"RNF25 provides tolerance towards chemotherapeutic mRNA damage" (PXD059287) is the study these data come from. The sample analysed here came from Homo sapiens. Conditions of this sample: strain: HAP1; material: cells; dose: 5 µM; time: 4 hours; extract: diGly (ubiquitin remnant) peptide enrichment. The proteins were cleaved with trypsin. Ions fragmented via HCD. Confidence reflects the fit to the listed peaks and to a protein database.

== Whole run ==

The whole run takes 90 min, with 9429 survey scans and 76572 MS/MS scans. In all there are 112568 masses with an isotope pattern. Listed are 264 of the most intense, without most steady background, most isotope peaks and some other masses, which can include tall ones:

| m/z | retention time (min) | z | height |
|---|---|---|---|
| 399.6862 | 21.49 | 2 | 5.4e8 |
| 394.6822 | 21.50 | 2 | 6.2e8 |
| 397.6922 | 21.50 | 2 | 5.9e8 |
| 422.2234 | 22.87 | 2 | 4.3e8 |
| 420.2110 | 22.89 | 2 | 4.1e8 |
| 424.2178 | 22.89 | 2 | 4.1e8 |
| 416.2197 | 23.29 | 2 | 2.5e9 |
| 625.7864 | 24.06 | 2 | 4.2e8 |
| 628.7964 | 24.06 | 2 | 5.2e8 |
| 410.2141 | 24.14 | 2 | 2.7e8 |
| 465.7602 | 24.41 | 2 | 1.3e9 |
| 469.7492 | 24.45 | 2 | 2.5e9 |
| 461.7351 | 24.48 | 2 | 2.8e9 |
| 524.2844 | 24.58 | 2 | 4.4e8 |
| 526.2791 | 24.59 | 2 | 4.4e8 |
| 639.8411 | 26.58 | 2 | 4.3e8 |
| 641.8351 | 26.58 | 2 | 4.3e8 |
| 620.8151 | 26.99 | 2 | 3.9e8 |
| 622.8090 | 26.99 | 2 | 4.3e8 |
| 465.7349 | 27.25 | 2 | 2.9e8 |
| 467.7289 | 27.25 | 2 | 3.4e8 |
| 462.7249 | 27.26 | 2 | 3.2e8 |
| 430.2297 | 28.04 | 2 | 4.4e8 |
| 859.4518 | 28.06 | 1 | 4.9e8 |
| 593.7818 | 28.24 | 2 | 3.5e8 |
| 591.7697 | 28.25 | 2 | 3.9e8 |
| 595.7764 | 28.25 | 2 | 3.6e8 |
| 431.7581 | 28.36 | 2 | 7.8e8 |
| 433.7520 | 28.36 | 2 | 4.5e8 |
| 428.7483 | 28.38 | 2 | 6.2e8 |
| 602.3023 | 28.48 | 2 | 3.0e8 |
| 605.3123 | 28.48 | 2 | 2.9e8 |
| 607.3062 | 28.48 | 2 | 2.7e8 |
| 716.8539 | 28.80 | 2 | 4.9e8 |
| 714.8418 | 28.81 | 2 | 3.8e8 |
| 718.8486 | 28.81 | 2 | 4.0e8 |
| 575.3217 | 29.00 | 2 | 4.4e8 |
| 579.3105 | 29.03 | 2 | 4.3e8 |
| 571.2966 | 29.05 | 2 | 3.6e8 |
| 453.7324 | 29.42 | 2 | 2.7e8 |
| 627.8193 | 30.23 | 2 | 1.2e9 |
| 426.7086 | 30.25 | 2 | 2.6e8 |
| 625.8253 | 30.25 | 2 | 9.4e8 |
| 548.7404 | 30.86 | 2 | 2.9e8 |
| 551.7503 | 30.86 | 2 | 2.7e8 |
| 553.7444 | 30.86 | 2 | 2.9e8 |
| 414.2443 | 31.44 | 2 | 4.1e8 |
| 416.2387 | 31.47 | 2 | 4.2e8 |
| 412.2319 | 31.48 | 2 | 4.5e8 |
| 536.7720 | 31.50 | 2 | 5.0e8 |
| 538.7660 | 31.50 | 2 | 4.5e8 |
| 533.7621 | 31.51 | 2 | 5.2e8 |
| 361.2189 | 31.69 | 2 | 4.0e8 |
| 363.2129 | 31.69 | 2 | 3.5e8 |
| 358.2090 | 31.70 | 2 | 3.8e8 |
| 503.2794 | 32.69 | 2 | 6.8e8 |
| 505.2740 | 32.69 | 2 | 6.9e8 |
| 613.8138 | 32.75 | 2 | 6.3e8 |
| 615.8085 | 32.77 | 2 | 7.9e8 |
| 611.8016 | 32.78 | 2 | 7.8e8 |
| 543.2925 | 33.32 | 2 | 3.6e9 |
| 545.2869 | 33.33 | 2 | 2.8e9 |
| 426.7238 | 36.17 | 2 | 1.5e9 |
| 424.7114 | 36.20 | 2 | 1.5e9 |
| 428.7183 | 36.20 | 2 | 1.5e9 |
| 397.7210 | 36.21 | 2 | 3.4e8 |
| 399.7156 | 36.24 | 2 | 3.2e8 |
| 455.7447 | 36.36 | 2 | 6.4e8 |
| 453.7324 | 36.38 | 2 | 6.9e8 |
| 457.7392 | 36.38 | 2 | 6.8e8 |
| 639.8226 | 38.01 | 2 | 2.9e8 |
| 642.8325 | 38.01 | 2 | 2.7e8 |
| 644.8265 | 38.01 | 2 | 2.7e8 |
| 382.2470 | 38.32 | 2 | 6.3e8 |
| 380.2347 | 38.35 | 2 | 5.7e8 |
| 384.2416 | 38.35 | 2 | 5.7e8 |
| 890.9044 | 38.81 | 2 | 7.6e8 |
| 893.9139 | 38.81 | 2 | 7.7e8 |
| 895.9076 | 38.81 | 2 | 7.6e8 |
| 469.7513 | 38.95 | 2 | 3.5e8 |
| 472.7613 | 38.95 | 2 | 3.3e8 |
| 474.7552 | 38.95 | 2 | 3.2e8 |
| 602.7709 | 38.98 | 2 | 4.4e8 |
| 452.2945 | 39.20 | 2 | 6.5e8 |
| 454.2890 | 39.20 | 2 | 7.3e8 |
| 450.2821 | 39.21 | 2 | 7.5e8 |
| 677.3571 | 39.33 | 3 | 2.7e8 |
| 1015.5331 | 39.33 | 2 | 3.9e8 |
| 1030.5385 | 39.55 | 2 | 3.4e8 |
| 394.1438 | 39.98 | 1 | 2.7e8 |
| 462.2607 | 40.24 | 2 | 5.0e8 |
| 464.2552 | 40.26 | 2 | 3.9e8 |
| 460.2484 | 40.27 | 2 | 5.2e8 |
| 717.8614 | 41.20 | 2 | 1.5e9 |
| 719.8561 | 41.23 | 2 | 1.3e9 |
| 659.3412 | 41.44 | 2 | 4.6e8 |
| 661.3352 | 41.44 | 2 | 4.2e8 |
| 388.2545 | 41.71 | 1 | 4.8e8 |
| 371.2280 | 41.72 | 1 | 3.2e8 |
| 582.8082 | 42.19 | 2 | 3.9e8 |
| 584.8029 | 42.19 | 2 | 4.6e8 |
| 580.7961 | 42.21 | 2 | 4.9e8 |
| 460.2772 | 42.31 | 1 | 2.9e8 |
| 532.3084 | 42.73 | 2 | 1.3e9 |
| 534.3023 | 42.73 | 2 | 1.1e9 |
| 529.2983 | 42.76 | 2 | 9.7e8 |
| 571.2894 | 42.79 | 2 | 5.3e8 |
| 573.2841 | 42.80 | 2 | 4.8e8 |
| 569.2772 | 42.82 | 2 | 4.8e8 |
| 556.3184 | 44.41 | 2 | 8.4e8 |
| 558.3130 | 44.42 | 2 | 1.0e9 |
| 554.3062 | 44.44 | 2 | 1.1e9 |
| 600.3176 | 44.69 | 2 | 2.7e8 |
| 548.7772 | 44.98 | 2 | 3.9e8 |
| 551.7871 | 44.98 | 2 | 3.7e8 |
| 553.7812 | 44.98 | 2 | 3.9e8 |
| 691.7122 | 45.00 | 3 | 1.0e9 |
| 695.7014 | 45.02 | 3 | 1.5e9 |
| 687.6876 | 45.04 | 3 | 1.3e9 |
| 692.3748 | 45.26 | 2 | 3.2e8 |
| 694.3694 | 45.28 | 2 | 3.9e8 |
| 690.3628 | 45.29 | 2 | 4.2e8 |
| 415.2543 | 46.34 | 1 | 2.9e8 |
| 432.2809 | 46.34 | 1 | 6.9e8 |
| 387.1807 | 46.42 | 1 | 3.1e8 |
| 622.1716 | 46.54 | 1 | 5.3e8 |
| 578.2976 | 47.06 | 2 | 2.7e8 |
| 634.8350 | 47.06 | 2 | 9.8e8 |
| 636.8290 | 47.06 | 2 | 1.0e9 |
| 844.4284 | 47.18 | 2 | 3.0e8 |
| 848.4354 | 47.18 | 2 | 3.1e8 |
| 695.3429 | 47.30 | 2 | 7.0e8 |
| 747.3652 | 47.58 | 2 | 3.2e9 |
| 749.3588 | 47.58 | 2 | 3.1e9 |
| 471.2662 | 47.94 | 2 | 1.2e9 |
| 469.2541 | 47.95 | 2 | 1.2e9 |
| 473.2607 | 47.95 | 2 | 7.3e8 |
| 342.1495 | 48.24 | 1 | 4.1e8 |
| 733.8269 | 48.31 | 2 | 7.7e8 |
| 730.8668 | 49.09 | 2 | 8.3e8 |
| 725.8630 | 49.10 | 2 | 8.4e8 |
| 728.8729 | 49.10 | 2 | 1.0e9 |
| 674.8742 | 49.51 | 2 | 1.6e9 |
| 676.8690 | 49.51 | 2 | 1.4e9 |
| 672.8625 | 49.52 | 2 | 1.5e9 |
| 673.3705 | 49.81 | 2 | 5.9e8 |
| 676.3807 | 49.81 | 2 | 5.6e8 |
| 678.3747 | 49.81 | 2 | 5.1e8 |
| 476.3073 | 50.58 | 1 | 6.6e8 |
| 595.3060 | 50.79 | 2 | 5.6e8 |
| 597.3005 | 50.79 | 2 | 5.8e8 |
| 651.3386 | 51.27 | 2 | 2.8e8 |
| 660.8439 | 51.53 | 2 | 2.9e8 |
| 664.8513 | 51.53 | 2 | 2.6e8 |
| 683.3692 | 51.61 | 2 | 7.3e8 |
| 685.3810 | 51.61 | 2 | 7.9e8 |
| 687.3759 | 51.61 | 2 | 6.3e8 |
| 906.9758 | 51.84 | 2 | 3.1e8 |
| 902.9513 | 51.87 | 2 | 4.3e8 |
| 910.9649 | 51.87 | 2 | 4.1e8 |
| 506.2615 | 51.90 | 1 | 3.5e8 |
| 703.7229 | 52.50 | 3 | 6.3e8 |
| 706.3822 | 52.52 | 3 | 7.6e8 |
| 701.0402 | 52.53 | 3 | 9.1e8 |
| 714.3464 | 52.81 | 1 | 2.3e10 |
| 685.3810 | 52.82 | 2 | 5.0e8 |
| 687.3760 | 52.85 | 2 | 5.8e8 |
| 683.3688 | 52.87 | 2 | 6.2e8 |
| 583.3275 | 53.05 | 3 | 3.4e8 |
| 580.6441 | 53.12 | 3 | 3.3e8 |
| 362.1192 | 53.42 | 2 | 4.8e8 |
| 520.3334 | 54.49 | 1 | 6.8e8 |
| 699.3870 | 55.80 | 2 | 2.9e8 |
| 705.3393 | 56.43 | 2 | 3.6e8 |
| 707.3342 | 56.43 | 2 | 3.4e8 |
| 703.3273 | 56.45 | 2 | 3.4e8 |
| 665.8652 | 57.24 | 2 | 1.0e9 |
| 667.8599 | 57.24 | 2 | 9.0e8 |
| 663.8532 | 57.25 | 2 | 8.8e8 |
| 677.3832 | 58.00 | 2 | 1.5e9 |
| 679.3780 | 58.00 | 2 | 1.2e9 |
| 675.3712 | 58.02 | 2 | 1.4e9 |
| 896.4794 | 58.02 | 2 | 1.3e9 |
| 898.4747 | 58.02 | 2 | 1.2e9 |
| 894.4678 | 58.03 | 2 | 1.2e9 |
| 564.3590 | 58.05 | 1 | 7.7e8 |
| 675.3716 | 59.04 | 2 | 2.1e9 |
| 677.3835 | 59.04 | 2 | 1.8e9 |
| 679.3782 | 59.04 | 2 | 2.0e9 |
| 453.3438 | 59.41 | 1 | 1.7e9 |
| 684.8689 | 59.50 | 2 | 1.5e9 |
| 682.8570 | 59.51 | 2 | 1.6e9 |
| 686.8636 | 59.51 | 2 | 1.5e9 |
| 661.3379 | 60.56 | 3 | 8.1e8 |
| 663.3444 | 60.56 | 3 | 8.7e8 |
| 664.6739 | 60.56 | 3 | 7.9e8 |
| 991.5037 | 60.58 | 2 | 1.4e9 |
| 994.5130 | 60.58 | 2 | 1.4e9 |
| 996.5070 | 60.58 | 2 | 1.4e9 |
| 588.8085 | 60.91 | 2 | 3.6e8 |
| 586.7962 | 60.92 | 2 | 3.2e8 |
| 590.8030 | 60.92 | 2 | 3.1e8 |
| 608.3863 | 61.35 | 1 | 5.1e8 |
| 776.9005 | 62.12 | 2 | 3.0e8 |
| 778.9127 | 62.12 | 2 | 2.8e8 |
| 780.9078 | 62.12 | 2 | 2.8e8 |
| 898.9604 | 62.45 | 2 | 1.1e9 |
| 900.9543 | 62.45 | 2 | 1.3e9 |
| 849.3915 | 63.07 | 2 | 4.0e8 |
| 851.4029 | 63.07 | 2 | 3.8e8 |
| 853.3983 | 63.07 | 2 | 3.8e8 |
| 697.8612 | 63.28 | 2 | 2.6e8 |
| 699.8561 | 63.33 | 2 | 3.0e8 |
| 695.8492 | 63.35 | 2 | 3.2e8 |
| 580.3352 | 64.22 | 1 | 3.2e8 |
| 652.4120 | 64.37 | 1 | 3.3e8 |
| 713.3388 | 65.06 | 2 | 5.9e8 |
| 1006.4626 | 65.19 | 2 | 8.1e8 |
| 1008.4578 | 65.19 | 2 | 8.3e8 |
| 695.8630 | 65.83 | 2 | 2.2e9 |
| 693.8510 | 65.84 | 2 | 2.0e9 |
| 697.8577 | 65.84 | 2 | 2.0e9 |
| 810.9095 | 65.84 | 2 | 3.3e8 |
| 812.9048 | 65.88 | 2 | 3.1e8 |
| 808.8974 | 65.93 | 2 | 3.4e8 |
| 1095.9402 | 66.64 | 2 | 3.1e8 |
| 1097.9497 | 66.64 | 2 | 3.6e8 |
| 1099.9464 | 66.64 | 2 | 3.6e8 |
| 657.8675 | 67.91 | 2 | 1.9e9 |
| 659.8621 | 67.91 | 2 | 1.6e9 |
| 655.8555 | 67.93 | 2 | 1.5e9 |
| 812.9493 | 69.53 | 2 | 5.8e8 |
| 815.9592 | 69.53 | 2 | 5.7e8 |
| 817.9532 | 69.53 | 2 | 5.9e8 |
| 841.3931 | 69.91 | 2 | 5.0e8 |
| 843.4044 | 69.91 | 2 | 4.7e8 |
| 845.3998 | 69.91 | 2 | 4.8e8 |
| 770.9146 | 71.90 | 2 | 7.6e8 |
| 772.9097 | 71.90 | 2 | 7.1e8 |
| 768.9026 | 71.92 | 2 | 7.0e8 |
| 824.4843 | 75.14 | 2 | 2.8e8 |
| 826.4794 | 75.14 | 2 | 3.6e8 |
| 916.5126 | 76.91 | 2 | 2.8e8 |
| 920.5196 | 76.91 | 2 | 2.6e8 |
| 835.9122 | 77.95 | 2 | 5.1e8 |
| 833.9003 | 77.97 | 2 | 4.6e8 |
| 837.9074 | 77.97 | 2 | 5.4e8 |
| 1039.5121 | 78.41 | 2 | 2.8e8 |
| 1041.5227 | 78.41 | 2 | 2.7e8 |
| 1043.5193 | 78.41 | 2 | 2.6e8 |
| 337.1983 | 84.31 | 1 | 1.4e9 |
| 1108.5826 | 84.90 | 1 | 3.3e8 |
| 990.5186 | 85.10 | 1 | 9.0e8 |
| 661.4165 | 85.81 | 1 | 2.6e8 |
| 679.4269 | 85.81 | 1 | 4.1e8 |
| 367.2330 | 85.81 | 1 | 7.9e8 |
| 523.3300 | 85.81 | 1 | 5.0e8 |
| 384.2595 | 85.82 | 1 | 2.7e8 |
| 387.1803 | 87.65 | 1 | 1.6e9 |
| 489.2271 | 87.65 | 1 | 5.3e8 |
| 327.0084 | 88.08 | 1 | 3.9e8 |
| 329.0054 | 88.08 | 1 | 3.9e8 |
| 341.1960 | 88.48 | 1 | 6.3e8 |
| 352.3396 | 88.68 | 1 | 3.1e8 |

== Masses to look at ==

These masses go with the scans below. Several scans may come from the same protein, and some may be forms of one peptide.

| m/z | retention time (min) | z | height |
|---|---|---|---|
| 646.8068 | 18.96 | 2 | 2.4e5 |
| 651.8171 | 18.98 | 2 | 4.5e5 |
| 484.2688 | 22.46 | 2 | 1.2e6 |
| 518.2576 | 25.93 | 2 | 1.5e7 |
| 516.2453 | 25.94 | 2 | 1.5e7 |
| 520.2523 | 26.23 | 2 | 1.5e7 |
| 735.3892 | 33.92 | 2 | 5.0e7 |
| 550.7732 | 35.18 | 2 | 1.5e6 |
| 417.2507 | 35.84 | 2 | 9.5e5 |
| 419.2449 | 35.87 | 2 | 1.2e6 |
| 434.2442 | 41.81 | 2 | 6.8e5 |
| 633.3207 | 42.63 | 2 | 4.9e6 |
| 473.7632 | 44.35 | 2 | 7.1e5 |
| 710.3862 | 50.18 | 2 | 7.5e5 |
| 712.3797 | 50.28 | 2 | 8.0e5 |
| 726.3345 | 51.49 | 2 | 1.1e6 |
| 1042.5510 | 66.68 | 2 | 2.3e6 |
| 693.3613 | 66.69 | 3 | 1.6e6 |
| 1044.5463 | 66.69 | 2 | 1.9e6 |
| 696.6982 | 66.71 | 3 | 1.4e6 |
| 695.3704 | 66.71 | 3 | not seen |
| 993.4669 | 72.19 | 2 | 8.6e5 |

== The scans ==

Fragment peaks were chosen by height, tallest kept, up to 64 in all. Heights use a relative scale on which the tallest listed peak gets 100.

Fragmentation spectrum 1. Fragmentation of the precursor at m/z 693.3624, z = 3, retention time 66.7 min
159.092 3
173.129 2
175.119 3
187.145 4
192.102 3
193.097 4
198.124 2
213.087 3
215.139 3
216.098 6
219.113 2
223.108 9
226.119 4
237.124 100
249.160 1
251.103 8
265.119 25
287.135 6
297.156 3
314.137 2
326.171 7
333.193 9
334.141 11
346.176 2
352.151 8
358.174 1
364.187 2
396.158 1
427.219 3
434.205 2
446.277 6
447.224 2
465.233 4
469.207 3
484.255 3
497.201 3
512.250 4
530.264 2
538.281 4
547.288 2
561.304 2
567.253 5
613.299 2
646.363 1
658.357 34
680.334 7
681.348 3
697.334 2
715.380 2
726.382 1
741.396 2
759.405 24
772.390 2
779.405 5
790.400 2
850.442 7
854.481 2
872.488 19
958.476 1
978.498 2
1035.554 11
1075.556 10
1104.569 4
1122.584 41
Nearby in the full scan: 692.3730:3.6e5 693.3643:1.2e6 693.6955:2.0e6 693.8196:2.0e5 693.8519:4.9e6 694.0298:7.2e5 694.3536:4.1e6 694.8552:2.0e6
Labelled peaks:
ion	m/z
y(1)+	175.119
y(4)+	567.253
y(5)+	680.334
y(6)+	779.405
y(7)+	850.442
y(8)+	978.498
y(9)+	1075.556
y(9)++	538.281
y(12)++	681.348
b(2)+	216.098
b(3)+	287.135
b(4)+	434.205
b(5)+	547.288
b(6)+	646.363
b(5)-NH3+	530.264
Best hit: TNAFLVATNAPQAVLYNDR
Assignment confidence: 90%
From: cGMP-inhibited 3',5'-cyclic phosphodiesterase 3B (PDE3B, Q13370)
Likely also present: TYSYLTPDLWK/2 at m/z 693.85, with b(2)+ 265.119, y(2)+ 333.193, b(3)+ 352.151, y(3)+ 446.277, y(4)+ 561.304, y(5)+ 658.357, y(6)+ 759.405, y(7)+ 872.488, y(8)+ 1035.554, y(9)+ 1122.584

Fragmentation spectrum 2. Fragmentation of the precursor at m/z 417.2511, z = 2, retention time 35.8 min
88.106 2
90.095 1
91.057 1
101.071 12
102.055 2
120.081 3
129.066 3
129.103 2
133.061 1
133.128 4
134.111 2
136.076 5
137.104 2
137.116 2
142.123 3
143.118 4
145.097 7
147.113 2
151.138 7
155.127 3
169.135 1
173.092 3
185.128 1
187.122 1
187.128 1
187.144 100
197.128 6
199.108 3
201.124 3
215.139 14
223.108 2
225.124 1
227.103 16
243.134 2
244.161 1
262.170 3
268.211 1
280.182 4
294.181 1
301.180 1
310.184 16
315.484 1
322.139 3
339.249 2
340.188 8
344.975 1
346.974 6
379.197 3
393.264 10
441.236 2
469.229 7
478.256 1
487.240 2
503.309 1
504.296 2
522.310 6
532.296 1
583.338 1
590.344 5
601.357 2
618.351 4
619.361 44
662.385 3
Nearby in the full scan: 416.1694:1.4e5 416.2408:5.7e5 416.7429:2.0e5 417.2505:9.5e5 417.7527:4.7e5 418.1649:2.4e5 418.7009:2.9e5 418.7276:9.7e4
Labelled peaks:
ion	m/z
y(1)+	151.138
y(2)+	280.182
y(3)+	393.264
y(4)+	522.310
y(5)+	619.361
y(5)++	310.184
b(2)+	215.139
b(4)+	441.236
y(1)-H2O+	133.128
y(1)-NH3+	134.111
y(2)-H2O+	262.170
y(4)-H2O+	504.296
y(5)-H2O+	601.357
y(5)-H2O++	301.180
b(2)-H2O+	197.128
b(3)-H2O+	294.181
a(2)+	187.144
int PE-CO	199.108
int EL-H2O	225.124
int PE	227.103
int EL	243.134
int IPE	340.188
int PELE	469.229
imm E	102.055
Best hit: TIPELEK[Label:2H(4)]
Assignment confidence: 99%
From: Centrosomal protein of 290 kDa (CEP290, O15078)

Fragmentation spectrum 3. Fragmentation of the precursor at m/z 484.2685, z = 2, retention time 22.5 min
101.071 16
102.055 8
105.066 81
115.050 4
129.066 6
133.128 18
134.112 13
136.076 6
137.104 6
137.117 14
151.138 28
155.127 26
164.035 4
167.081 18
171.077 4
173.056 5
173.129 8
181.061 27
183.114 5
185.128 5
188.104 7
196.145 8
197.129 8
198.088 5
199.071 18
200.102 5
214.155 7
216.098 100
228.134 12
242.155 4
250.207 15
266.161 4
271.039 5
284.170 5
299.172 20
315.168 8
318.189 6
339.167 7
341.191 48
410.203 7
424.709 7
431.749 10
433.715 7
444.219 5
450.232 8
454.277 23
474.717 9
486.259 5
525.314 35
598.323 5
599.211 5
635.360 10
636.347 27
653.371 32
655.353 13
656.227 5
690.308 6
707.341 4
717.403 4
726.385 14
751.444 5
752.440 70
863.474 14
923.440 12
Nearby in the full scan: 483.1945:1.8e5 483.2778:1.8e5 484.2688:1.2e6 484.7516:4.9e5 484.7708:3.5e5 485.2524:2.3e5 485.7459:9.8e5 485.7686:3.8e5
Labelled peaks:
ion	m/z
y(1)+	155.127
y(2)+	284.170
y(3)+	341.191
y(4)+	454.277
y(5)+	525.314
y(6)+	653.371
y(7)+	752.440
b(2)+	216.098
b(3)+	315.168
y(1)-H2O+	137.117
y(2)-H2O+	266.161
y(6)-H2O+	635.360
y(6)-NH3+	636.347
y(8)-NH3+	863.474
y(8)-H2O++	431.749
b(2)-H2O+	198.088
b(2)-NH3+	199.071
a(2)+	188.104
int AI	185.128
int QA	200.102
int QV	228.134
int VQA	299.172
imm Q	101.071
imm E	102.055
Best hit: SQVQAIGEK[Label:13C(6)15N(2)]
Assignment confidence: 99%
From: WASH complex subunit 1 (WASHC1, A8K0Z3) (or a close relative)

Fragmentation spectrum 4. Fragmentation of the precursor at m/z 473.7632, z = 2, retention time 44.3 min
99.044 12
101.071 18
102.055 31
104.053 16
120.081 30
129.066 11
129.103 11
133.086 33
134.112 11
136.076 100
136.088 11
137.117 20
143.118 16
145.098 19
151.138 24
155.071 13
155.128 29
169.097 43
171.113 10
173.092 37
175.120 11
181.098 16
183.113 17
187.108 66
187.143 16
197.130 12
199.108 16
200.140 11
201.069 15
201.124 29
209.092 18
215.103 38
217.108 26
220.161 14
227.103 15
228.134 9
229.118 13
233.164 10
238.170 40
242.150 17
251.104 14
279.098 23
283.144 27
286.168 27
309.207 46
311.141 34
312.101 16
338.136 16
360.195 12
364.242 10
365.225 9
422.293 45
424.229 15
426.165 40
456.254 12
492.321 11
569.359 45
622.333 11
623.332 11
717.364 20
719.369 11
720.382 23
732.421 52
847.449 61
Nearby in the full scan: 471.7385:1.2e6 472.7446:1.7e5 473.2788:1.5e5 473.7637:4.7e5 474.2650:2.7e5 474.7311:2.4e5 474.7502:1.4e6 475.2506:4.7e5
Labelled peaks:
ion	m/z
y(1)+	151.138
y(2)+	238.170
y(3)+	309.207
y(4)+	422.293
y(5)+	569.359
y(6)+	732.421
y(7)+	847.449
y(7)++	424.229
b(2)+	215.103
y(1)-NH3+	134.112
y(2)-H2O+	220.161
a(2)+	187.108
int DYF	426.165
imm F	120.081
imm Y	136.076
Best hit: VDYFIASK[Label:2H(4)]
Assignment confidence: 99%
From: Translocation protein SEC62 (SEC62, Q99442)

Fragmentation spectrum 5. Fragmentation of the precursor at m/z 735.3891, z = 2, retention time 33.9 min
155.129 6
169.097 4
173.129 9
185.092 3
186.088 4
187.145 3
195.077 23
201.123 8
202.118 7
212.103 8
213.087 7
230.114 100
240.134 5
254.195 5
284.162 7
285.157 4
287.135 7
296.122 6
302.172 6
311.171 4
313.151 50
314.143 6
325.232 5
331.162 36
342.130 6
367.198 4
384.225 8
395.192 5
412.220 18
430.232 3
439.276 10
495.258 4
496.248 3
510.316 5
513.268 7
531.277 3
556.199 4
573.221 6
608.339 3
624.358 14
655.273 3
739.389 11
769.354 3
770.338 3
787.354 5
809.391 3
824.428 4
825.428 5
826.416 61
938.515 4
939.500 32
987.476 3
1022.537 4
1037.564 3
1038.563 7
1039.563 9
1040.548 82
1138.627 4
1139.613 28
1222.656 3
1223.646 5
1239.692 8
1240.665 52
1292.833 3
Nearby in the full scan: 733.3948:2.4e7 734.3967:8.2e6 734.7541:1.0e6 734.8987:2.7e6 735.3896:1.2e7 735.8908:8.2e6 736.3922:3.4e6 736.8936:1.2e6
Labelled peaks: -
Best hit: no confident match

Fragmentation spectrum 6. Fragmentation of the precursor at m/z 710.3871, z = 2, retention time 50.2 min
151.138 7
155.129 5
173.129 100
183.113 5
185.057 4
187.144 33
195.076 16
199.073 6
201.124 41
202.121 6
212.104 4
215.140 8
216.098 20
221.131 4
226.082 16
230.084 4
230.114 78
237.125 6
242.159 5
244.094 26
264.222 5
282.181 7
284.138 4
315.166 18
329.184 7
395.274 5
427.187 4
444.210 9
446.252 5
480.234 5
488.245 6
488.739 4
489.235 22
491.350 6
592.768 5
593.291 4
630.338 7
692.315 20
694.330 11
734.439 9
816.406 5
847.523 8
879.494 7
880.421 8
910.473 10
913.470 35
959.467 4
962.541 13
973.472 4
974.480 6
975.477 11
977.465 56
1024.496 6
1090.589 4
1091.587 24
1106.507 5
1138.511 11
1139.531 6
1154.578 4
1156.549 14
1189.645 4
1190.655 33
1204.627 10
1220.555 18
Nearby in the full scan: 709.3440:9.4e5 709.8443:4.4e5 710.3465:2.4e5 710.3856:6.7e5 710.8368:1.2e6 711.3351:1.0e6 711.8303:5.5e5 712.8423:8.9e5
Labelled peaks:
ion	m/z
y(1)+	151.138
y(2)+	264.222
y(4)+	491.350
y(6)+	734.439
y(7)+	847.523
y(8)+	962.541
y(9)+	1091.587
y(10)+	1190.655
b(2)+	230.114
b(3)+	329.184
b(10)+	1156.549
b(2)-H2O+	212.104
b(10)-NH3+	1139.531
a(2)+	202.121
Best hit: TQVEDLNENLLK[Label:2H(4)]
Assignment confidence: 99%
From: Centrosomal protein of 290 kDa (CEP290, O15078)

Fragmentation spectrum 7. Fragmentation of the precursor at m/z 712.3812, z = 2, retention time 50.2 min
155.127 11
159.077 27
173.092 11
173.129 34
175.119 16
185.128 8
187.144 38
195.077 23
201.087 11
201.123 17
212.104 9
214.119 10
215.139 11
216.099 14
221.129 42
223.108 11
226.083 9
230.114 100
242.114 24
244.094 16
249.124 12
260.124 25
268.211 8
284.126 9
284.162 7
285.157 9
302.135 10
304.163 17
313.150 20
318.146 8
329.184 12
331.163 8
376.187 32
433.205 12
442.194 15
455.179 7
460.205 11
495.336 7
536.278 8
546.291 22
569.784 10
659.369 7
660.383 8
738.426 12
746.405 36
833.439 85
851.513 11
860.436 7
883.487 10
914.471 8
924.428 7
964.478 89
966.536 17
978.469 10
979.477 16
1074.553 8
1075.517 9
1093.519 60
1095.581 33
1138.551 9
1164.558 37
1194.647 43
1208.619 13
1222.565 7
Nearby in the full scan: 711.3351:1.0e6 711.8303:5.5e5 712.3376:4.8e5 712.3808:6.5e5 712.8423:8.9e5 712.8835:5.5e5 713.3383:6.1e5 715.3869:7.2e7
Compared with scan 6, this peptide measures about 3.99 Da heavier. The peaks in common include scan 6's b(2)+ and b(3)+. Moved by the same mass: scan 6's y(1)+ to 155.127, y(2)+ to 268.211, y(4)+ to 495.336, y(6)+ to 738.426, y(7)+ to 851.513.
Labelled peaks:
ion	m/z
y(1)+	155.127
y(2)+	268.211
y(4)+	495.336
y(6)+	738.426
y(7)+	851.513
y(8)+	966.536
y(9)+	1095.581
y(10)+	1194.647
b(2)+	230.114
b(3)+	329.184
b(2)-H2O+	212.104
Best hit: TQVEDLNENLLK[Label:13C(6)15N(2)]
Assignment confidence: 99%
From: Centrosomal protein of 290 kDa (CEP290, O15078)

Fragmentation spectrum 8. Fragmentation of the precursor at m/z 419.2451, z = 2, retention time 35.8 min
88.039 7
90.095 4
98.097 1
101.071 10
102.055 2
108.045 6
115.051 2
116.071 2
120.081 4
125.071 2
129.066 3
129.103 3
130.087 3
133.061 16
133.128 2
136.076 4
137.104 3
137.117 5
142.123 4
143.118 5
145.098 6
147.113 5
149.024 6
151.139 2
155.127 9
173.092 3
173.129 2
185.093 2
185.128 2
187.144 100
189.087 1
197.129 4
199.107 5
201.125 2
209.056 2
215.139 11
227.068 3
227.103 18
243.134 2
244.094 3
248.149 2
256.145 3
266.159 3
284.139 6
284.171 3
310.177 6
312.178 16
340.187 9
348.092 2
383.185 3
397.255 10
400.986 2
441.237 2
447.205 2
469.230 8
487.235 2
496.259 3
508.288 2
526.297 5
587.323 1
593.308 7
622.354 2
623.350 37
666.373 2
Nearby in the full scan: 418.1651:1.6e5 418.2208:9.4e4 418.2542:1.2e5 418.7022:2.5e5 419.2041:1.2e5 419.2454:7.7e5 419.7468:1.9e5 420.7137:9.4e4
Compared with scan 2, the neutral mass is about 3.99 Da heavier. Shared peaks include that scan's b(2)+ and b(4)+. Moved by the same mass: that scan's y(1)+ to 155.127, y(2)+ to 284.171, y(3)+ to 397.255, y(4)+ to 526.297, y(5)+ to 623.350.
Labelled peaks:
ion	m/z
y(1)+	155.127
y(2)+	284.171
y(3)+	397.255
y(4)+	526.297
y(5)+	623.350
y(5)++	312.178
b(2)+	215.139
b(4)+	441.237
y(1)-H2O+	137.117
y(2)-H2O+	266.159
y(4)-H2O+	508.288
b(2)-H2O+	197.129
a(2)+	187.144
int PE-CO	199.107
int PE	227.103
int EL	243.134
int IPE	340.187
int PELE	469.230
imm E	102.055
Best hit: TIPELEK[Label:13C(6)15N(2)]
Assignment confidence: 99%
From: Centrosomal protein of 290 kDa (CEP290, O15078)

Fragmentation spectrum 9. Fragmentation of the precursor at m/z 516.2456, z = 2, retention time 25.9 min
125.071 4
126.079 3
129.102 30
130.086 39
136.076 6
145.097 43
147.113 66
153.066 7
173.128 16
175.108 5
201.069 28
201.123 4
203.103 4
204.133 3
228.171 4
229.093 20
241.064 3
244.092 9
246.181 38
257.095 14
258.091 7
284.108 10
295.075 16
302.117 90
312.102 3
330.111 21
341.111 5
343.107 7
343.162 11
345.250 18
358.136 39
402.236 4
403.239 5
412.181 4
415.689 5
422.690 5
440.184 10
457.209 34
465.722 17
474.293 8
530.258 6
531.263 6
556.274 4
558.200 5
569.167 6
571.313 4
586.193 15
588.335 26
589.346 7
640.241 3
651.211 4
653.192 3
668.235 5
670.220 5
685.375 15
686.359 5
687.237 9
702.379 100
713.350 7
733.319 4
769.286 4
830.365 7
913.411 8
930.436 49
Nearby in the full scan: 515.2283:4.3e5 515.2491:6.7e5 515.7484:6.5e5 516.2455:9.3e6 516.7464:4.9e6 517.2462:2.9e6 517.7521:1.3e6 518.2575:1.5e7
Labelled peaks:
ion	m/z
y(1)+	147.113
y(2)+	246.181
y(3)+	345.250
y(4)+	474.293
y(5)+	588.335
y(6)+	702.379
y(7)+	930.436
y(7)++	465.722
b(2)+	330.111
b(4)+	558.200
b(5)+	687.237
y(1)-H2O+	129.102
y(1)-NH3+	130.086
y(2)-H2O+	228.171
y(5)-NH3+	571.313
y(7)-NH3+	913.411
y(7)-NH3++	457.209
b(2)-H2O+	312.102
b(5)-NH3+	670.220
b(6)-NH3+	769.286
a(2)+	302.117
int NN	229.093
int NE	244.092
int C[+125.0477]N	343.107
int NEV	343.162
int NNE	358.136
int C[+125.0477]NNE	586.193
Best hit: TC[+125.0477]NNEVVK
Assignment confidence: 90%
From: Mediator of RNA polymerase II transcription subunit 6 (MED6, O75586)

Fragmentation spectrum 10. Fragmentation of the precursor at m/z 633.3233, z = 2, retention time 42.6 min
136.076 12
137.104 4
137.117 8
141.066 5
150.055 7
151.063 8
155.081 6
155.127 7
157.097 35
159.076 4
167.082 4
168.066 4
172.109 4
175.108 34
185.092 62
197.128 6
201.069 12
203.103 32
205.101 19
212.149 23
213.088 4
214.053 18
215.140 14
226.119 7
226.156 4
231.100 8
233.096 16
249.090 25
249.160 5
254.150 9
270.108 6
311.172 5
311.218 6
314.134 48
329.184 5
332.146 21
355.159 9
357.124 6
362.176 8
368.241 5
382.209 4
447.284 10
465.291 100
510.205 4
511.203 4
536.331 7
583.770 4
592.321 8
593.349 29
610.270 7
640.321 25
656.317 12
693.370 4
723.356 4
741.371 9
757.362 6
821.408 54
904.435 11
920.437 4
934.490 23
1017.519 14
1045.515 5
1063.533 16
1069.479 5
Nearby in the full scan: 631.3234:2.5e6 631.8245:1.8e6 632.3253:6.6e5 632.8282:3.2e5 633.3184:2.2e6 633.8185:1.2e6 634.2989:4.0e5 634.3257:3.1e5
Labelled peaks:
ion	m/z
y(1)+	155.127
y(2)+	212.149
y(3)+	311.218
y(4)+	368.241
y(5)+	465.291
y(6)+	536.331
y(7)+	593.349
y(8)+	821.408
y(9)+	934.490
y(10)+	1063.533
b(2)+	203.103
b(3)+	332.146
y(1)-H2O+	137.117
y(10)-H2O+	1045.515
b(2)-H2O+	185.092
b(3)-H2O+	314.134
a(2)+	175.108
int PG	155.081
int GV	157.097
int TE-H2O	213.088
int GAP	226.119
int TE	231.100
int PGV	254.150
int PGVG	311.172
int C[+125.0477]GA	357.124
Best hit: TTEIC[+125.0477]GAPGVGK[+8.0142]
Assignment confidence: 90%
From: DNA repair protein RAD51 homolog 3 (RAD51C, O43502)

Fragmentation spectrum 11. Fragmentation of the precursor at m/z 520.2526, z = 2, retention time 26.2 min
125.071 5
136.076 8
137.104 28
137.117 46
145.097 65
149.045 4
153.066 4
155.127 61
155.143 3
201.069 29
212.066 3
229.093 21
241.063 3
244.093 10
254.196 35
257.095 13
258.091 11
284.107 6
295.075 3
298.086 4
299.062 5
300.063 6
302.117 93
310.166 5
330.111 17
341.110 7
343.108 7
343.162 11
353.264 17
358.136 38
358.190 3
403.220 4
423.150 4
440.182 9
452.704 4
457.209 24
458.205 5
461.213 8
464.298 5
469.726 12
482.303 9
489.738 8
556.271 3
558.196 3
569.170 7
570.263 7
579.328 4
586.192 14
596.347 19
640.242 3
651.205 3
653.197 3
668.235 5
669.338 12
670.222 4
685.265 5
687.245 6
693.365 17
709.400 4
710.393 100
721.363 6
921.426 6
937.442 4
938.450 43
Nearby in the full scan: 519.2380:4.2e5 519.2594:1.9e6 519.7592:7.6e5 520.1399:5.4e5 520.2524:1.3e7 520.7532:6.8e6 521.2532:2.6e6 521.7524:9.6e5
Compared with scan 9, the neutral mass is about 8.01 Da heavier. Shared peaks include scan 9's b(2)+, b(4)+ and b(5)+. Moved by the same mass: scan 9's y(1)+ to 155.127, y(2)+ to 254.196, y(3)+ to 353.264, y(4)+ to 482.303, y(5)+ to 596.347.
Labelled peaks:
ion	m/z
y(1)+	155.127
y(2)+	254.196
y(3)+	353.264
y(4)+	482.303
y(5)+	596.347
y(6)+	710.393
y(7)+	938.450
y(7)++	469.726
b(2)+	330.111
b(4)+	558.196
b(5)+	687.245
y(1)-H2O+	137.117
y(4)-H2O+	464.298
y(5)-NH3+	579.328
y(6)-NH3+	693.365
y(7)-NH3+	921.426
y(7)-NH3++	461.213
a(2)+	302.117
int NN	229.093
int NE	244.093
int C[+125.0477]N	343.108
int NEV	343.162
int NNE	358.136
int C[+125.0477]NNE	586.192
Best hit: TC[+125.0477]NNEVVK[+8.0142]
Assignment confidence: 90%
From: Mediator of RNA polymerase II transcription subunit 6 (MED6, O75586)

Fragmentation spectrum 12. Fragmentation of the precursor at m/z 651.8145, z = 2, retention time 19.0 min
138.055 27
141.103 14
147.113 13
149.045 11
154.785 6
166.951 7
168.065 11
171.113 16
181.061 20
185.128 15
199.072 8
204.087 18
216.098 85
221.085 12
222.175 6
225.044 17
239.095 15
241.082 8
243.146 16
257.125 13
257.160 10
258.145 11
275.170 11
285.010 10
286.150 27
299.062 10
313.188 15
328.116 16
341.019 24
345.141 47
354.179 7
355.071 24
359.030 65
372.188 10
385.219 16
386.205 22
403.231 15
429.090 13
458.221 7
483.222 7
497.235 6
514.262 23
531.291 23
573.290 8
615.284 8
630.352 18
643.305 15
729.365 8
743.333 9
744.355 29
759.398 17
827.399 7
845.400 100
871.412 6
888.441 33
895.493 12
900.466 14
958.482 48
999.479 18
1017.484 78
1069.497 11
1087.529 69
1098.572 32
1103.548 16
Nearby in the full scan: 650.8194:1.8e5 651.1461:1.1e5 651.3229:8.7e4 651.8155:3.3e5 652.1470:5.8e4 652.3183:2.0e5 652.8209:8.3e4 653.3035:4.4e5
Labelled peaks:
ion	m/z
y(1)+	185.128
y(2)+	313.188
y(5)+	643.305
y(6)+	744.355
y(7)+	845.400
y(8)+	958.482
y(9)+	1087.529
b(2)+	216.098
b(3)+	345.141
b(4)+	458.221
b(2)-NH3+	199.072
b(3)-NH3+	328.116
Best hit: SQEITTNSEQR[Label:13C(6)15N(4)]
Assignment confidence: 99%
From: Cell division control protein 6 homolog (CDC6, Q99741)

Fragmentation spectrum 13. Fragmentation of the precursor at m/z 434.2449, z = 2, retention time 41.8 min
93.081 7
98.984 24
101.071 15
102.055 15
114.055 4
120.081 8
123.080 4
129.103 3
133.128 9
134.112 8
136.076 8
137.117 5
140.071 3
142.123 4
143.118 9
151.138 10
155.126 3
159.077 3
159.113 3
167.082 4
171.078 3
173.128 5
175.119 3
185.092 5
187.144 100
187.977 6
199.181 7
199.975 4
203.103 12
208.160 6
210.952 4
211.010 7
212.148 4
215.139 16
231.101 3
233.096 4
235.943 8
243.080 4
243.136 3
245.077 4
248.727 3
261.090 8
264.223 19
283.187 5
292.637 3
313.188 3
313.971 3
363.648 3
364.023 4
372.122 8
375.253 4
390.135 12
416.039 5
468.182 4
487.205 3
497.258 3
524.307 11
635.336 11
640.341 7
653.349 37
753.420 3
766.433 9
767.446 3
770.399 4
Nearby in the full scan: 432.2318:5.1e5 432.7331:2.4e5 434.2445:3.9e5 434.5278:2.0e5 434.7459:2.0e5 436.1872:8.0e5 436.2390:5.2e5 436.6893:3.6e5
Labelled peaks:
ion	m/z
y(1)+	151.138
y(2)+	264.223
y(4)+	524.307
y(5)+	653.349
y(6)+	766.433
b(2)+	215.139
y(1)-H2O+	133.128
y(1)-NH3+	134.112
y(3)-H2O+	375.253
y(5)-H2O+	635.336
a(2)+	187.144
int EM-CO	233.096
int EM-H2O	243.080
int LE	243.136
int EM	261.090
int EME-H2O	372.122
int EME	390.135
imm E	102.055
Best hit: TLEMELK[Label:2H(4)]
Assignment confidence: 99%
From: Centrosomal protein of 290 kDa (CEP290, O15078)

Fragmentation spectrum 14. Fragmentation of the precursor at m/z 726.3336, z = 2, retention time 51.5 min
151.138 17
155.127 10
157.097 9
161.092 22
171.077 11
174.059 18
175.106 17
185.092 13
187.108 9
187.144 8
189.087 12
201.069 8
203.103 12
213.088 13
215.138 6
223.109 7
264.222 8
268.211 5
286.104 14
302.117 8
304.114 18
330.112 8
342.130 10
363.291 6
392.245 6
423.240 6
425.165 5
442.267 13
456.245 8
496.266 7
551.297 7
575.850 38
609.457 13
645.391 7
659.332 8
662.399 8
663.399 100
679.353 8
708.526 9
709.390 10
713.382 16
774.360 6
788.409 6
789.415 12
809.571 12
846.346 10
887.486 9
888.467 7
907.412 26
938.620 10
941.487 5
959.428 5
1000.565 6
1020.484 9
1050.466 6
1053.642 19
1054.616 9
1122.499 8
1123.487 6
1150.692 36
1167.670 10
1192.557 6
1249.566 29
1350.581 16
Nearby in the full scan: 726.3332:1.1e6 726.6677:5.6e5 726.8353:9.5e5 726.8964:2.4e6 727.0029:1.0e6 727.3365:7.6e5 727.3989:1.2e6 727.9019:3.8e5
Labelled peaks:
ion	m/z
y(3)+	423.240
y(4)+	551.297
y(5)+	679.353
y(6)+	907.412
y(7)+	1020.484
y(9)+	1192.557
y(10)+	1249.566
b(2)+	203.103
b(2)-H2O+	185.092
a(2)+	175.106
Best hit: TTGGDIC[+125.0477]QQFTR
Assignment confidence: 90%
From: Peptide chain release factor 1, mitochondrial (MTRF1, O75570)

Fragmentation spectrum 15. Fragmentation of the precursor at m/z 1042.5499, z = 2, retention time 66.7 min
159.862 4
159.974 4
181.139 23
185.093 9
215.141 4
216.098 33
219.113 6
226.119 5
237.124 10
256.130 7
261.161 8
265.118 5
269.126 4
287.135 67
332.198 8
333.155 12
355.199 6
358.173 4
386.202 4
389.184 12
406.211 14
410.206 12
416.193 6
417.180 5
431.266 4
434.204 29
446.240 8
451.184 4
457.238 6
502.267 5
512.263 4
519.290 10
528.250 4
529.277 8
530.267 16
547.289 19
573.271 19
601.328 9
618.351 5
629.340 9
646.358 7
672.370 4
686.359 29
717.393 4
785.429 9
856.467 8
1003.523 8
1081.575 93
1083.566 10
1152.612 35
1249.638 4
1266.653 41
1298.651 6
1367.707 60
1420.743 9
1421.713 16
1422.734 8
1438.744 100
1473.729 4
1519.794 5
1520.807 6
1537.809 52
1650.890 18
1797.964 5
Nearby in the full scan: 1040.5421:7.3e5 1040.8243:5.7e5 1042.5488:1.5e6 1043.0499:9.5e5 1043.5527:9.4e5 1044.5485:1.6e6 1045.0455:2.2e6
Relative to scan 1, this peptide measures about 6.02 Da heavier. The peaks in common include scan 1's b(2)+, b(3)+, b(4)+, b(5)+ and b(6)+. Shifted by that mass: that scan's y(1)+ to 181.139, y(4)+ to 573.271, y(5)+ to 686.359, y(6)+ to 785.429, y(7)+ to 856.467.
Labelled peaks:
ion	m/z
y(1)+	181.139
y(3)+	410.206
y(4)+	573.271
y(5)+	686.359
y(6)+	785.429
y(7)+	856.467
y(9)+	1081.575
y(10)+	1152.612
y(11)+	1266.653
y(12)+	1367.707
y(13)+	1438.744
y(14)+	1537.809
y(15)+	1650.890
y(16)+	1797.964
b(2)+	216.098
b(3)+	287.135
b(4)+	434.204
b(5)+	547.289
b(6)+	646.358
b(7)+	717.393
b(10)+	1003.523
y(11)-NH3+	1249.638
y(13)-H2O+	1420.743
y(13)-NH3+	1421.713
y(14)-H2O+	1519.794
b(3)-H2O+	269.126
b(4)-H2O+	416.193
b(4)-NH3+	417.180
b(5)-H2O+	529.277
b(5)-NH3+	530.267
a(4)+	406.211
a(5)+	519.290
int AF	219.113
int PQ	226.119
int FL	261.161
int AFL	332.198
int NAF	333.155
int ATNA	358.173
int VATN	386.202
int AFLV	431.266
int NAFL	446.240
int PQAVLY	672.370
y(14)-H2O+ isotope	1520.807
Best hit: TNAFLVATNAPQAVLYNDR[Label:13C(6)]
Assignment confidence: 99%
From: cGMP-inhibited 3',5'-cyclic phosphodiesterase 3B (PDE3B, Q13370)

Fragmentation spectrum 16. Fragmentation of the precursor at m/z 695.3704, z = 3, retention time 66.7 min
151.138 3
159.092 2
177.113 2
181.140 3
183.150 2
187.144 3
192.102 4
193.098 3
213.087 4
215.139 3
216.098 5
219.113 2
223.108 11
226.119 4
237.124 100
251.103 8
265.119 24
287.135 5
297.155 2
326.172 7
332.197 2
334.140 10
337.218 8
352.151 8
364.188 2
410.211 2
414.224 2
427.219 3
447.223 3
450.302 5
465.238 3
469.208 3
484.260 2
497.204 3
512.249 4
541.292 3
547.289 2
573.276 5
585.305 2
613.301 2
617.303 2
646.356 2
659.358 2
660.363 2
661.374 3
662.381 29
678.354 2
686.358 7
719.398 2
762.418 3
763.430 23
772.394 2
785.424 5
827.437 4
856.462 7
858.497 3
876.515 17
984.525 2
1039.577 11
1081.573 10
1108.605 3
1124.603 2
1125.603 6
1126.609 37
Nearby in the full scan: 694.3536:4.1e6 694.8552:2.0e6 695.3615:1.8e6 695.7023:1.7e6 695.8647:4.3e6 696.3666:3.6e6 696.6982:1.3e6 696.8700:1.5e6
Same neutral mass as scan 15, in a different charge state and at about the same time. Shared peaks include that scan's b(6)+, y(1)+, y(3)+, y(4)+, y(5)+, y(6)+, y(7)+ and y(9)+.
Labelled peaks:
ion	m/z
y(1)+	181.140
y(3)+	410.211
y(4)+	573.276
y(5)+	686.358
y(6)+	785.424
y(7)+	856.462
y(8)+	984.525
y(9)+	1081.573
y(9)++	541.292
b(2)+	216.098
b(3)+	287.135
b(5)+	547.289
b(6)+	646.356
Best hit: TNAFLVATNAPQAVLYNDR[Label:13C(6)]
Assignment confidence: 90%
From: cGMP-inhibited 3',5'-cyclic phosphodiesterase 3B (PDE3B, Q13370)

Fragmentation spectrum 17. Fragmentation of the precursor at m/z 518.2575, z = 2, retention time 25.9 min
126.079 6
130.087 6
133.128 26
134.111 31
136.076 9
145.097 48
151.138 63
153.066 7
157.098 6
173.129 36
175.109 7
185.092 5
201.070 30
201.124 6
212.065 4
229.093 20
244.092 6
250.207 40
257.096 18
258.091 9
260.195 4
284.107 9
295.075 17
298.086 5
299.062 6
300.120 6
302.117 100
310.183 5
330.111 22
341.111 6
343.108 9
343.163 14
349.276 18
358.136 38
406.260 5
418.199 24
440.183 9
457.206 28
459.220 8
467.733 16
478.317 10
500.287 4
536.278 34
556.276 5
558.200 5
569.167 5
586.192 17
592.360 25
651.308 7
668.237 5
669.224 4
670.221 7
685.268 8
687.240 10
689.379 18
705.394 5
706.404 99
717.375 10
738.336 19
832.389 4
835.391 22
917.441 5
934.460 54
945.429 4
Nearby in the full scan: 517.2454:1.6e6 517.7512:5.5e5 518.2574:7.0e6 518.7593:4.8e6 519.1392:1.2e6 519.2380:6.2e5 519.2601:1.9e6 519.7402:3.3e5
Against scan 9, this peptide measures about 4.02 Da heavier. Shared peaks include scan 9's b(2)+, b(4)+ and b(5)+. Shifted by that mass: that scan's y(1)+ to 151.138, y(2)+ to 250.207, y(3)+ to 349.276, y(4)+ to 478.317, y(5)+ to 592.360.
Labelled peaks:
ion	m/z
y(1)+	151.138
y(2)+	250.207
y(3)+	349.276
y(4)+	478.317
y(5)+	592.360
y(6)+	706.404
y(7)+	934.460
y(7)++	467.733
b(2)+	330.111
b(4)+	558.200
b(5)+	687.240
y(1)-H2O+	133.128
y(1)-NH3+	134.111
y(6)-NH3+	689.379
y(7)-NH3+	917.441
y(7)-NH3++	459.220
b(5)-H2O+	669.224
a(2)+	302.117
int NN	229.093
int NE	244.092
int C[+125.0477]N	343.108
int NEV	343.163
int NNE	358.136
int NNEV	457.206
int C[+125.0477]NNE	586.192
Best hit: TC[+125.0477]NNEVVK[+4.0251]
Assignment confidence: 90%
From: Mediator of RNA polymerase II transcription subunit 6 (MED6, O75586)

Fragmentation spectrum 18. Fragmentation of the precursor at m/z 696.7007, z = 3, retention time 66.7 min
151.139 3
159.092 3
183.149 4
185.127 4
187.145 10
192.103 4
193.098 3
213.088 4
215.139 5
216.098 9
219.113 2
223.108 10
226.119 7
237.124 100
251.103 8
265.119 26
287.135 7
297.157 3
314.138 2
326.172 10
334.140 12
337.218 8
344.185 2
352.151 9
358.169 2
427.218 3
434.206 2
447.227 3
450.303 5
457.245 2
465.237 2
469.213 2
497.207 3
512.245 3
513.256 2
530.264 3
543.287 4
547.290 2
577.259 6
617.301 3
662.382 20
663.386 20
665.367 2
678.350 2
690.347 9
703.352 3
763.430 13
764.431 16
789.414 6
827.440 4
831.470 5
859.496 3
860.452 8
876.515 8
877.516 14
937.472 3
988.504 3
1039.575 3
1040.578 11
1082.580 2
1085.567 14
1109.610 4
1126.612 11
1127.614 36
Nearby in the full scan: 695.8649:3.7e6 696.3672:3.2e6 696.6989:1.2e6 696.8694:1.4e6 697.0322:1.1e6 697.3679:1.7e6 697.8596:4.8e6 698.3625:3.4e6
Compared with scan 1, this peptide measures about 10.01 Da heavier. The peaks in common include scan 1's b(2)+, b(3)+, b(4)+ and b(5)+. Shifted by that mass: scan 1's y(1)+ to 185.127, y(4)+ to 577.259, y(5)+ to 690.347, y(6)+ to 789.414, y(7)+ to 860.452.
Labelled peaks:
ion	m/z
y(1)+	185.127
y(4)+	577.259
y(5)+	690.347
y(6)+	789.414
y(7)+	860.452
y(8)+	988.504
y(9)+	1085.567
y(9)++	543.287
b(2)+	216.098
b(3)+	287.135
b(4)+	434.206
b(5)+	547.290
b(5)-NH3+	530.264
b(11)-H2O+	1082.580
Best hit: TNAFLVATNAPQAVLYNDR[Label:13C(6)15N(4)]
Assignment confidence: 99%
From: cGMP-inhibited 3',5'-cyclic phosphodiesterase 3B (PDE3B, Q13370)

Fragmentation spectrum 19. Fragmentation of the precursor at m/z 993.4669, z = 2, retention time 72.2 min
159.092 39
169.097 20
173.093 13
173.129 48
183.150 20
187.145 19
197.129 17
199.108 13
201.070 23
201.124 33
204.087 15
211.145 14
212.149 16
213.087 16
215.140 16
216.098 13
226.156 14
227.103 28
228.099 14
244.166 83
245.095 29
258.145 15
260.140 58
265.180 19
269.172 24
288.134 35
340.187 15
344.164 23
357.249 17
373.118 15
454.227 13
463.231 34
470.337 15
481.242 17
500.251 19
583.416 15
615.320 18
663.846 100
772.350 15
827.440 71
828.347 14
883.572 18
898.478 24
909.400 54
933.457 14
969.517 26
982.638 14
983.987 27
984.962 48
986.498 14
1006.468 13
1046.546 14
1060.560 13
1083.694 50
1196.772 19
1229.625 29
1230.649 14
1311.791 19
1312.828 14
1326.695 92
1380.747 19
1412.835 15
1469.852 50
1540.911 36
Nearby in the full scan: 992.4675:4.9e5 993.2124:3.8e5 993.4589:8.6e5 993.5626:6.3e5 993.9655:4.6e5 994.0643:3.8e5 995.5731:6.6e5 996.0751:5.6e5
Labelled peaks:
ion	m/z
y(2)+	212.149
y(7)+	827.440
y(8)+	898.478
y(9)+	969.517
y(11)+	1229.625
y(11)++	615.320
y(12)+	1326.695
y(12)++	663.846
b(2)+	288.134
a(2)+	260.140
int PEL	340.187
int C[+125.0477]GS	373.118
int PPYAA	500.251
imm W	159.092
Best hit: TWC[+125.0477]GSPPYAAPELFEGK[+8.0142]
Assignment confidence: 80%
From: Serine/threonine-protein kinase SIK3 (SIK3, Q9Y2K2), if the peptide is right

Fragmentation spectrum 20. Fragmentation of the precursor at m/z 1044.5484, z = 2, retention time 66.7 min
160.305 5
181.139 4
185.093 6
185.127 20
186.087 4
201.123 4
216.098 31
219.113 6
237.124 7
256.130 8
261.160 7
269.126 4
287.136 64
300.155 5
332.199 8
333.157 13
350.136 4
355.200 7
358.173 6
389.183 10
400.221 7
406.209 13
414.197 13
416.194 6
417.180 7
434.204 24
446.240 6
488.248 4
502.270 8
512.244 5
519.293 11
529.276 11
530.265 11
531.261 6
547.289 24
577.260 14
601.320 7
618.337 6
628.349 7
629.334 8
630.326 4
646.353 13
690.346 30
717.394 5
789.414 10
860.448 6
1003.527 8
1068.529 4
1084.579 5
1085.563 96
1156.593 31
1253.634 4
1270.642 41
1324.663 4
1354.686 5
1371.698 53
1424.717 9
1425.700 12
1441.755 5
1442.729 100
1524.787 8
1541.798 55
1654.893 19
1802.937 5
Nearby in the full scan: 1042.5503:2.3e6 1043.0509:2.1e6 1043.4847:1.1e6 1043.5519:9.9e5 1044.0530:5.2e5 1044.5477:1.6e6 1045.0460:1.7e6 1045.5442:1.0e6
Same neutral mass as scan 18, at another charge and at about the same time. Shared peaks include scan 18's b(4)+, b(5)+, y(1)+, y(4)+, y(5)+, y(6)+, y(7)+ and y(9)+.
Labelled peaks:
ion	m/z
y(1)+	185.127
y(2)+	300.155
y(3)+	414.197
y(4)+	577.260
y(5)+	690.346
y(6)+	789.414
y(7)+	860.448
y(9)+	1085.563
y(10)+	1156.593
y(11)+	1270.642
y(12)+	1371.698
y(13)+	1442.729
y(14)+	1541.798
y(15)+	1654.893
b(2)+	216.098
b(3)+	287.136
b(4)+	434.204
b(5)+	547.289
b(6)+	646.353
b(7)+	717.394
b(10)+	1003.527
y(9)-NH3+	1068.529
y(13)-H2O+	1424.717
y(13)-NH3+	1425.700
b(3)-H2O+	269.126
b(4)-H2O+	416.194
b(4)-NH3+	417.180
b(5)-H2O+	529.276
b(5)-NH3+	530.265
b(6)-H2O+	628.349
b(6)-NH3+	629.334
a(4)+	406.209
a(5)+	519.293
int NA	186.087
int AF	219.113
int FL	261.160
int AFL	332.199
int NAF	333.157
int ATNA	358.173
int NAFL	446.240
Best hit: TNAFLVATNAPQAVLYNDR[Label:13C(6)15N(4)]
Assignment confidence: 99%
From: cGMP-inhibited 3',5'-cyclic phosphodiesterase 3B (PDE3B, Q13370)

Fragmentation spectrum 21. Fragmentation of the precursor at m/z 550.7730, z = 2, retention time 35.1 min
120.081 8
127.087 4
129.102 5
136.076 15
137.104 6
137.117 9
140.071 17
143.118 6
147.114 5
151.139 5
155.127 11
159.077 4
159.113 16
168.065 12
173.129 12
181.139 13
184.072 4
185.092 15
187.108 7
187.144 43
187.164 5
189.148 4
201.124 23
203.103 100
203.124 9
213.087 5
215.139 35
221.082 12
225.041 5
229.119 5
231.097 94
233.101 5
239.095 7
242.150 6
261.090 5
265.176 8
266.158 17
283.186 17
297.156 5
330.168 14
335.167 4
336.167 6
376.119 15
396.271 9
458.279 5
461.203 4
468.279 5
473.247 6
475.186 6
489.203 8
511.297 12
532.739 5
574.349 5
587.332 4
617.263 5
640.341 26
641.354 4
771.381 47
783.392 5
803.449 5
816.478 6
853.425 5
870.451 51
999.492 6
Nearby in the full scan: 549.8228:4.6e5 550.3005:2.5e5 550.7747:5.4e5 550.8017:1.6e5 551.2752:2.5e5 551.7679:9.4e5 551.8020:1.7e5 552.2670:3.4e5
Labelled peaks:
ion	m/z
y(1)+	155.127
y(2)+	283.186
y(3)+	396.271
y(4)+	511.297
y(5)+	640.341
y(6)+	771.381
y(7)+	870.451
y(8)+	999.492
b(2)+	231.097
b(3)+	330.168
b(4)+	461.203
y(1)-H2O+	137.117
y(2)-H2O+	265.176
y(2)-NH3+	266.158
y(7)-NH3+	853.425
b(2)-H2O+	213.087
a(2)+	203.103
int EV-CO	201.124
int EV	229.119
int LQ	242.150
int ME	261.090
int MED	376.119
int VMED	475.186
int EVME	489.203
Best hit: TEVMEDLQK[Label:13C(6)15N(2)]
Assignment confidence: 99%
From: Serine/threonine-protein kinase SIK3 (SIK3, Q9Y2K2)

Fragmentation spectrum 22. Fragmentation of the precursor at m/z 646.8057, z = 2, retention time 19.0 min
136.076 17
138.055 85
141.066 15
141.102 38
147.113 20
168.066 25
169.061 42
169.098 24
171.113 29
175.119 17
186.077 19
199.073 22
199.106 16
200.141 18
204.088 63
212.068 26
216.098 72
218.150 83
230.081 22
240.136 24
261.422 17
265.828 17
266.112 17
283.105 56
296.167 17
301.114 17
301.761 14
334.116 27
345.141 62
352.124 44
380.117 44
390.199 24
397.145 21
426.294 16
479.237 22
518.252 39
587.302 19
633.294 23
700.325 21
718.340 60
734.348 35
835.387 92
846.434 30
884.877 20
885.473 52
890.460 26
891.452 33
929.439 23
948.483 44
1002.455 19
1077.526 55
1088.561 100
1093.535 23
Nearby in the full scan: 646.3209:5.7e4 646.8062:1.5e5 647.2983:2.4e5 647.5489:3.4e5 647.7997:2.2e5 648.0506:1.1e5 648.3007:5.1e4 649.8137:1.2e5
Relative to scan 12, the neutral mass is about 10.02 Da lighter. The peaks in common include scan 12's b(2)+ and b(3)+. Shifted by that mass: scan 12's y(5)+ to 633.294, y(6)+ to 734.348, y(7)+ to 835.387, y(8)+ to 948.483, y(9)+ to 1077.526.
Labelled peaks:
ion	m/z
y(1)+	175.119
y(5)+	633.294
y(6)+	734.348
y(7)+	835.387
y(8)+	948.483
y(9)+	1077.526
b(2)+	216.098
b(3)+	345.141
b(2)-NH3+	199.073
Best hit: SQEITTNSEQR
Assignment confidence: 99%
From: Cell division control protein 6 homolog (CDC6, Q99741)
Likely also present: EGNNPAENGDAKTDQAQKAEGAGDAK/4 at m/z 647.30, with y(1)+ 147.113, y(2)+ 218.150, b(3)+ 301.114, y(4)+ 390.199, y(8)+ 718.340, y(9)+ 846.434

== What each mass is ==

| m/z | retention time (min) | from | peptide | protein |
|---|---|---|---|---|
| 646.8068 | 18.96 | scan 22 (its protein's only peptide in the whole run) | SQEITTNSEQR | CDC6 (rests on one peptide) |
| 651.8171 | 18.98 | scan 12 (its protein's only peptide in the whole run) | SQEITTNSEQR[Label:13C(6)15N(4)] | CDC6 (rests on one peptide) |
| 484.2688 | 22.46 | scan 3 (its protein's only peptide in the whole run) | SQVQAIGEK[Label:13C(6)15N(2)] | WASHC1 (or a close relative) (rests on one peptide) |
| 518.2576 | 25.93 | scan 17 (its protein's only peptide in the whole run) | TC[+125.0477]NNEVVK[+4.0251] | MED6 (rests on one peptide) |
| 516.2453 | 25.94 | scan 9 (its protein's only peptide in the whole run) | TC[+125.0477]NNEVVK | MED6 (rests on one peptide) |
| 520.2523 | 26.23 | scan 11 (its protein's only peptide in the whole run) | TC[+125.0477]NNEVVK[+8.0142] | MED6 (rests on one peptide) |
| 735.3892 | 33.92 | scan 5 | unassigned | - |
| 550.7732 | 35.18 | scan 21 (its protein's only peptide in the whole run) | TEVMEDLQK[Label:13C(6)15N(2)] | SIK3 (rests on one peptide) |
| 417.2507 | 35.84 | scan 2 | TIPELEK[Label:2H(4)] | CEP290 |
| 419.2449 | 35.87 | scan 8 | TIPELEK[Label:13C(6)15N(2)] | CEP290 |
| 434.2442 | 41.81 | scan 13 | TLEMELK[Label:2H(4)] | CEP290 |
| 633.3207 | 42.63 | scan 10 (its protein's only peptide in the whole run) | TTEIC[+125.0477]GAPGVGK[+8.0142] | RAD51C (rests on one peptide) |
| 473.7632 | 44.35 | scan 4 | VDYFIASK[Label:2H(4)] | SEC62 |
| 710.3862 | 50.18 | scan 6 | TQVEDLNENLLK[Label:2H(4)] | CEP290 |
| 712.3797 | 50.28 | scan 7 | TQVEDLNENLLK[Label:13C(6)15N(2)] | CEP290 |
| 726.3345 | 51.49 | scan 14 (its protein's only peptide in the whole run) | TTGGDIC[+125.0477]QQFTR | MTRF1 (rests on one peptide) |
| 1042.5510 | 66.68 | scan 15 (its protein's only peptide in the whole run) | TNAFLVATNAPQAVLYNDR[Label:13C(6)] | PDE3B (rests on one peptide) |
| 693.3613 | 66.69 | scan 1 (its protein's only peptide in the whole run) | TNAFLVATNAPQAVLYNDR | PDE3B (rests on one peptide) |
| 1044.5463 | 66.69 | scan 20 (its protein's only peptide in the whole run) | TNAFLVATNAPQAVLYNDR[Label:13C(6)15N(4)] | PDE3B (rests on one peptide) |
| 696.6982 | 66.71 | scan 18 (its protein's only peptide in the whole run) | TNAFLVATNAPQAVLYNDR[Label:13C(6)15N(4)] | PDE3B (rests on one peptide) |
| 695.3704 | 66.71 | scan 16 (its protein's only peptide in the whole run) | TNAFLVATNAPQAVLYNDR[Label:13C(6)] | PDE3B (rests on one peptide) |
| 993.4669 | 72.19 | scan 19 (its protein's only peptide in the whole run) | TWC[+125.0477]GSPPYAAPELFEGK[+8.0142] (uncertain) | SIK3, if the peptide is right (rests on one peptide) |

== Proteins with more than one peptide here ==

- Scans 2, 6, 7, 8 and 13: 3 peptides of Centrosomal protein of 290 kDa (CEP290, O15078). These scans cover residues 1318-1324, 1789-1800 and 2126-2132 of its 2479 residues.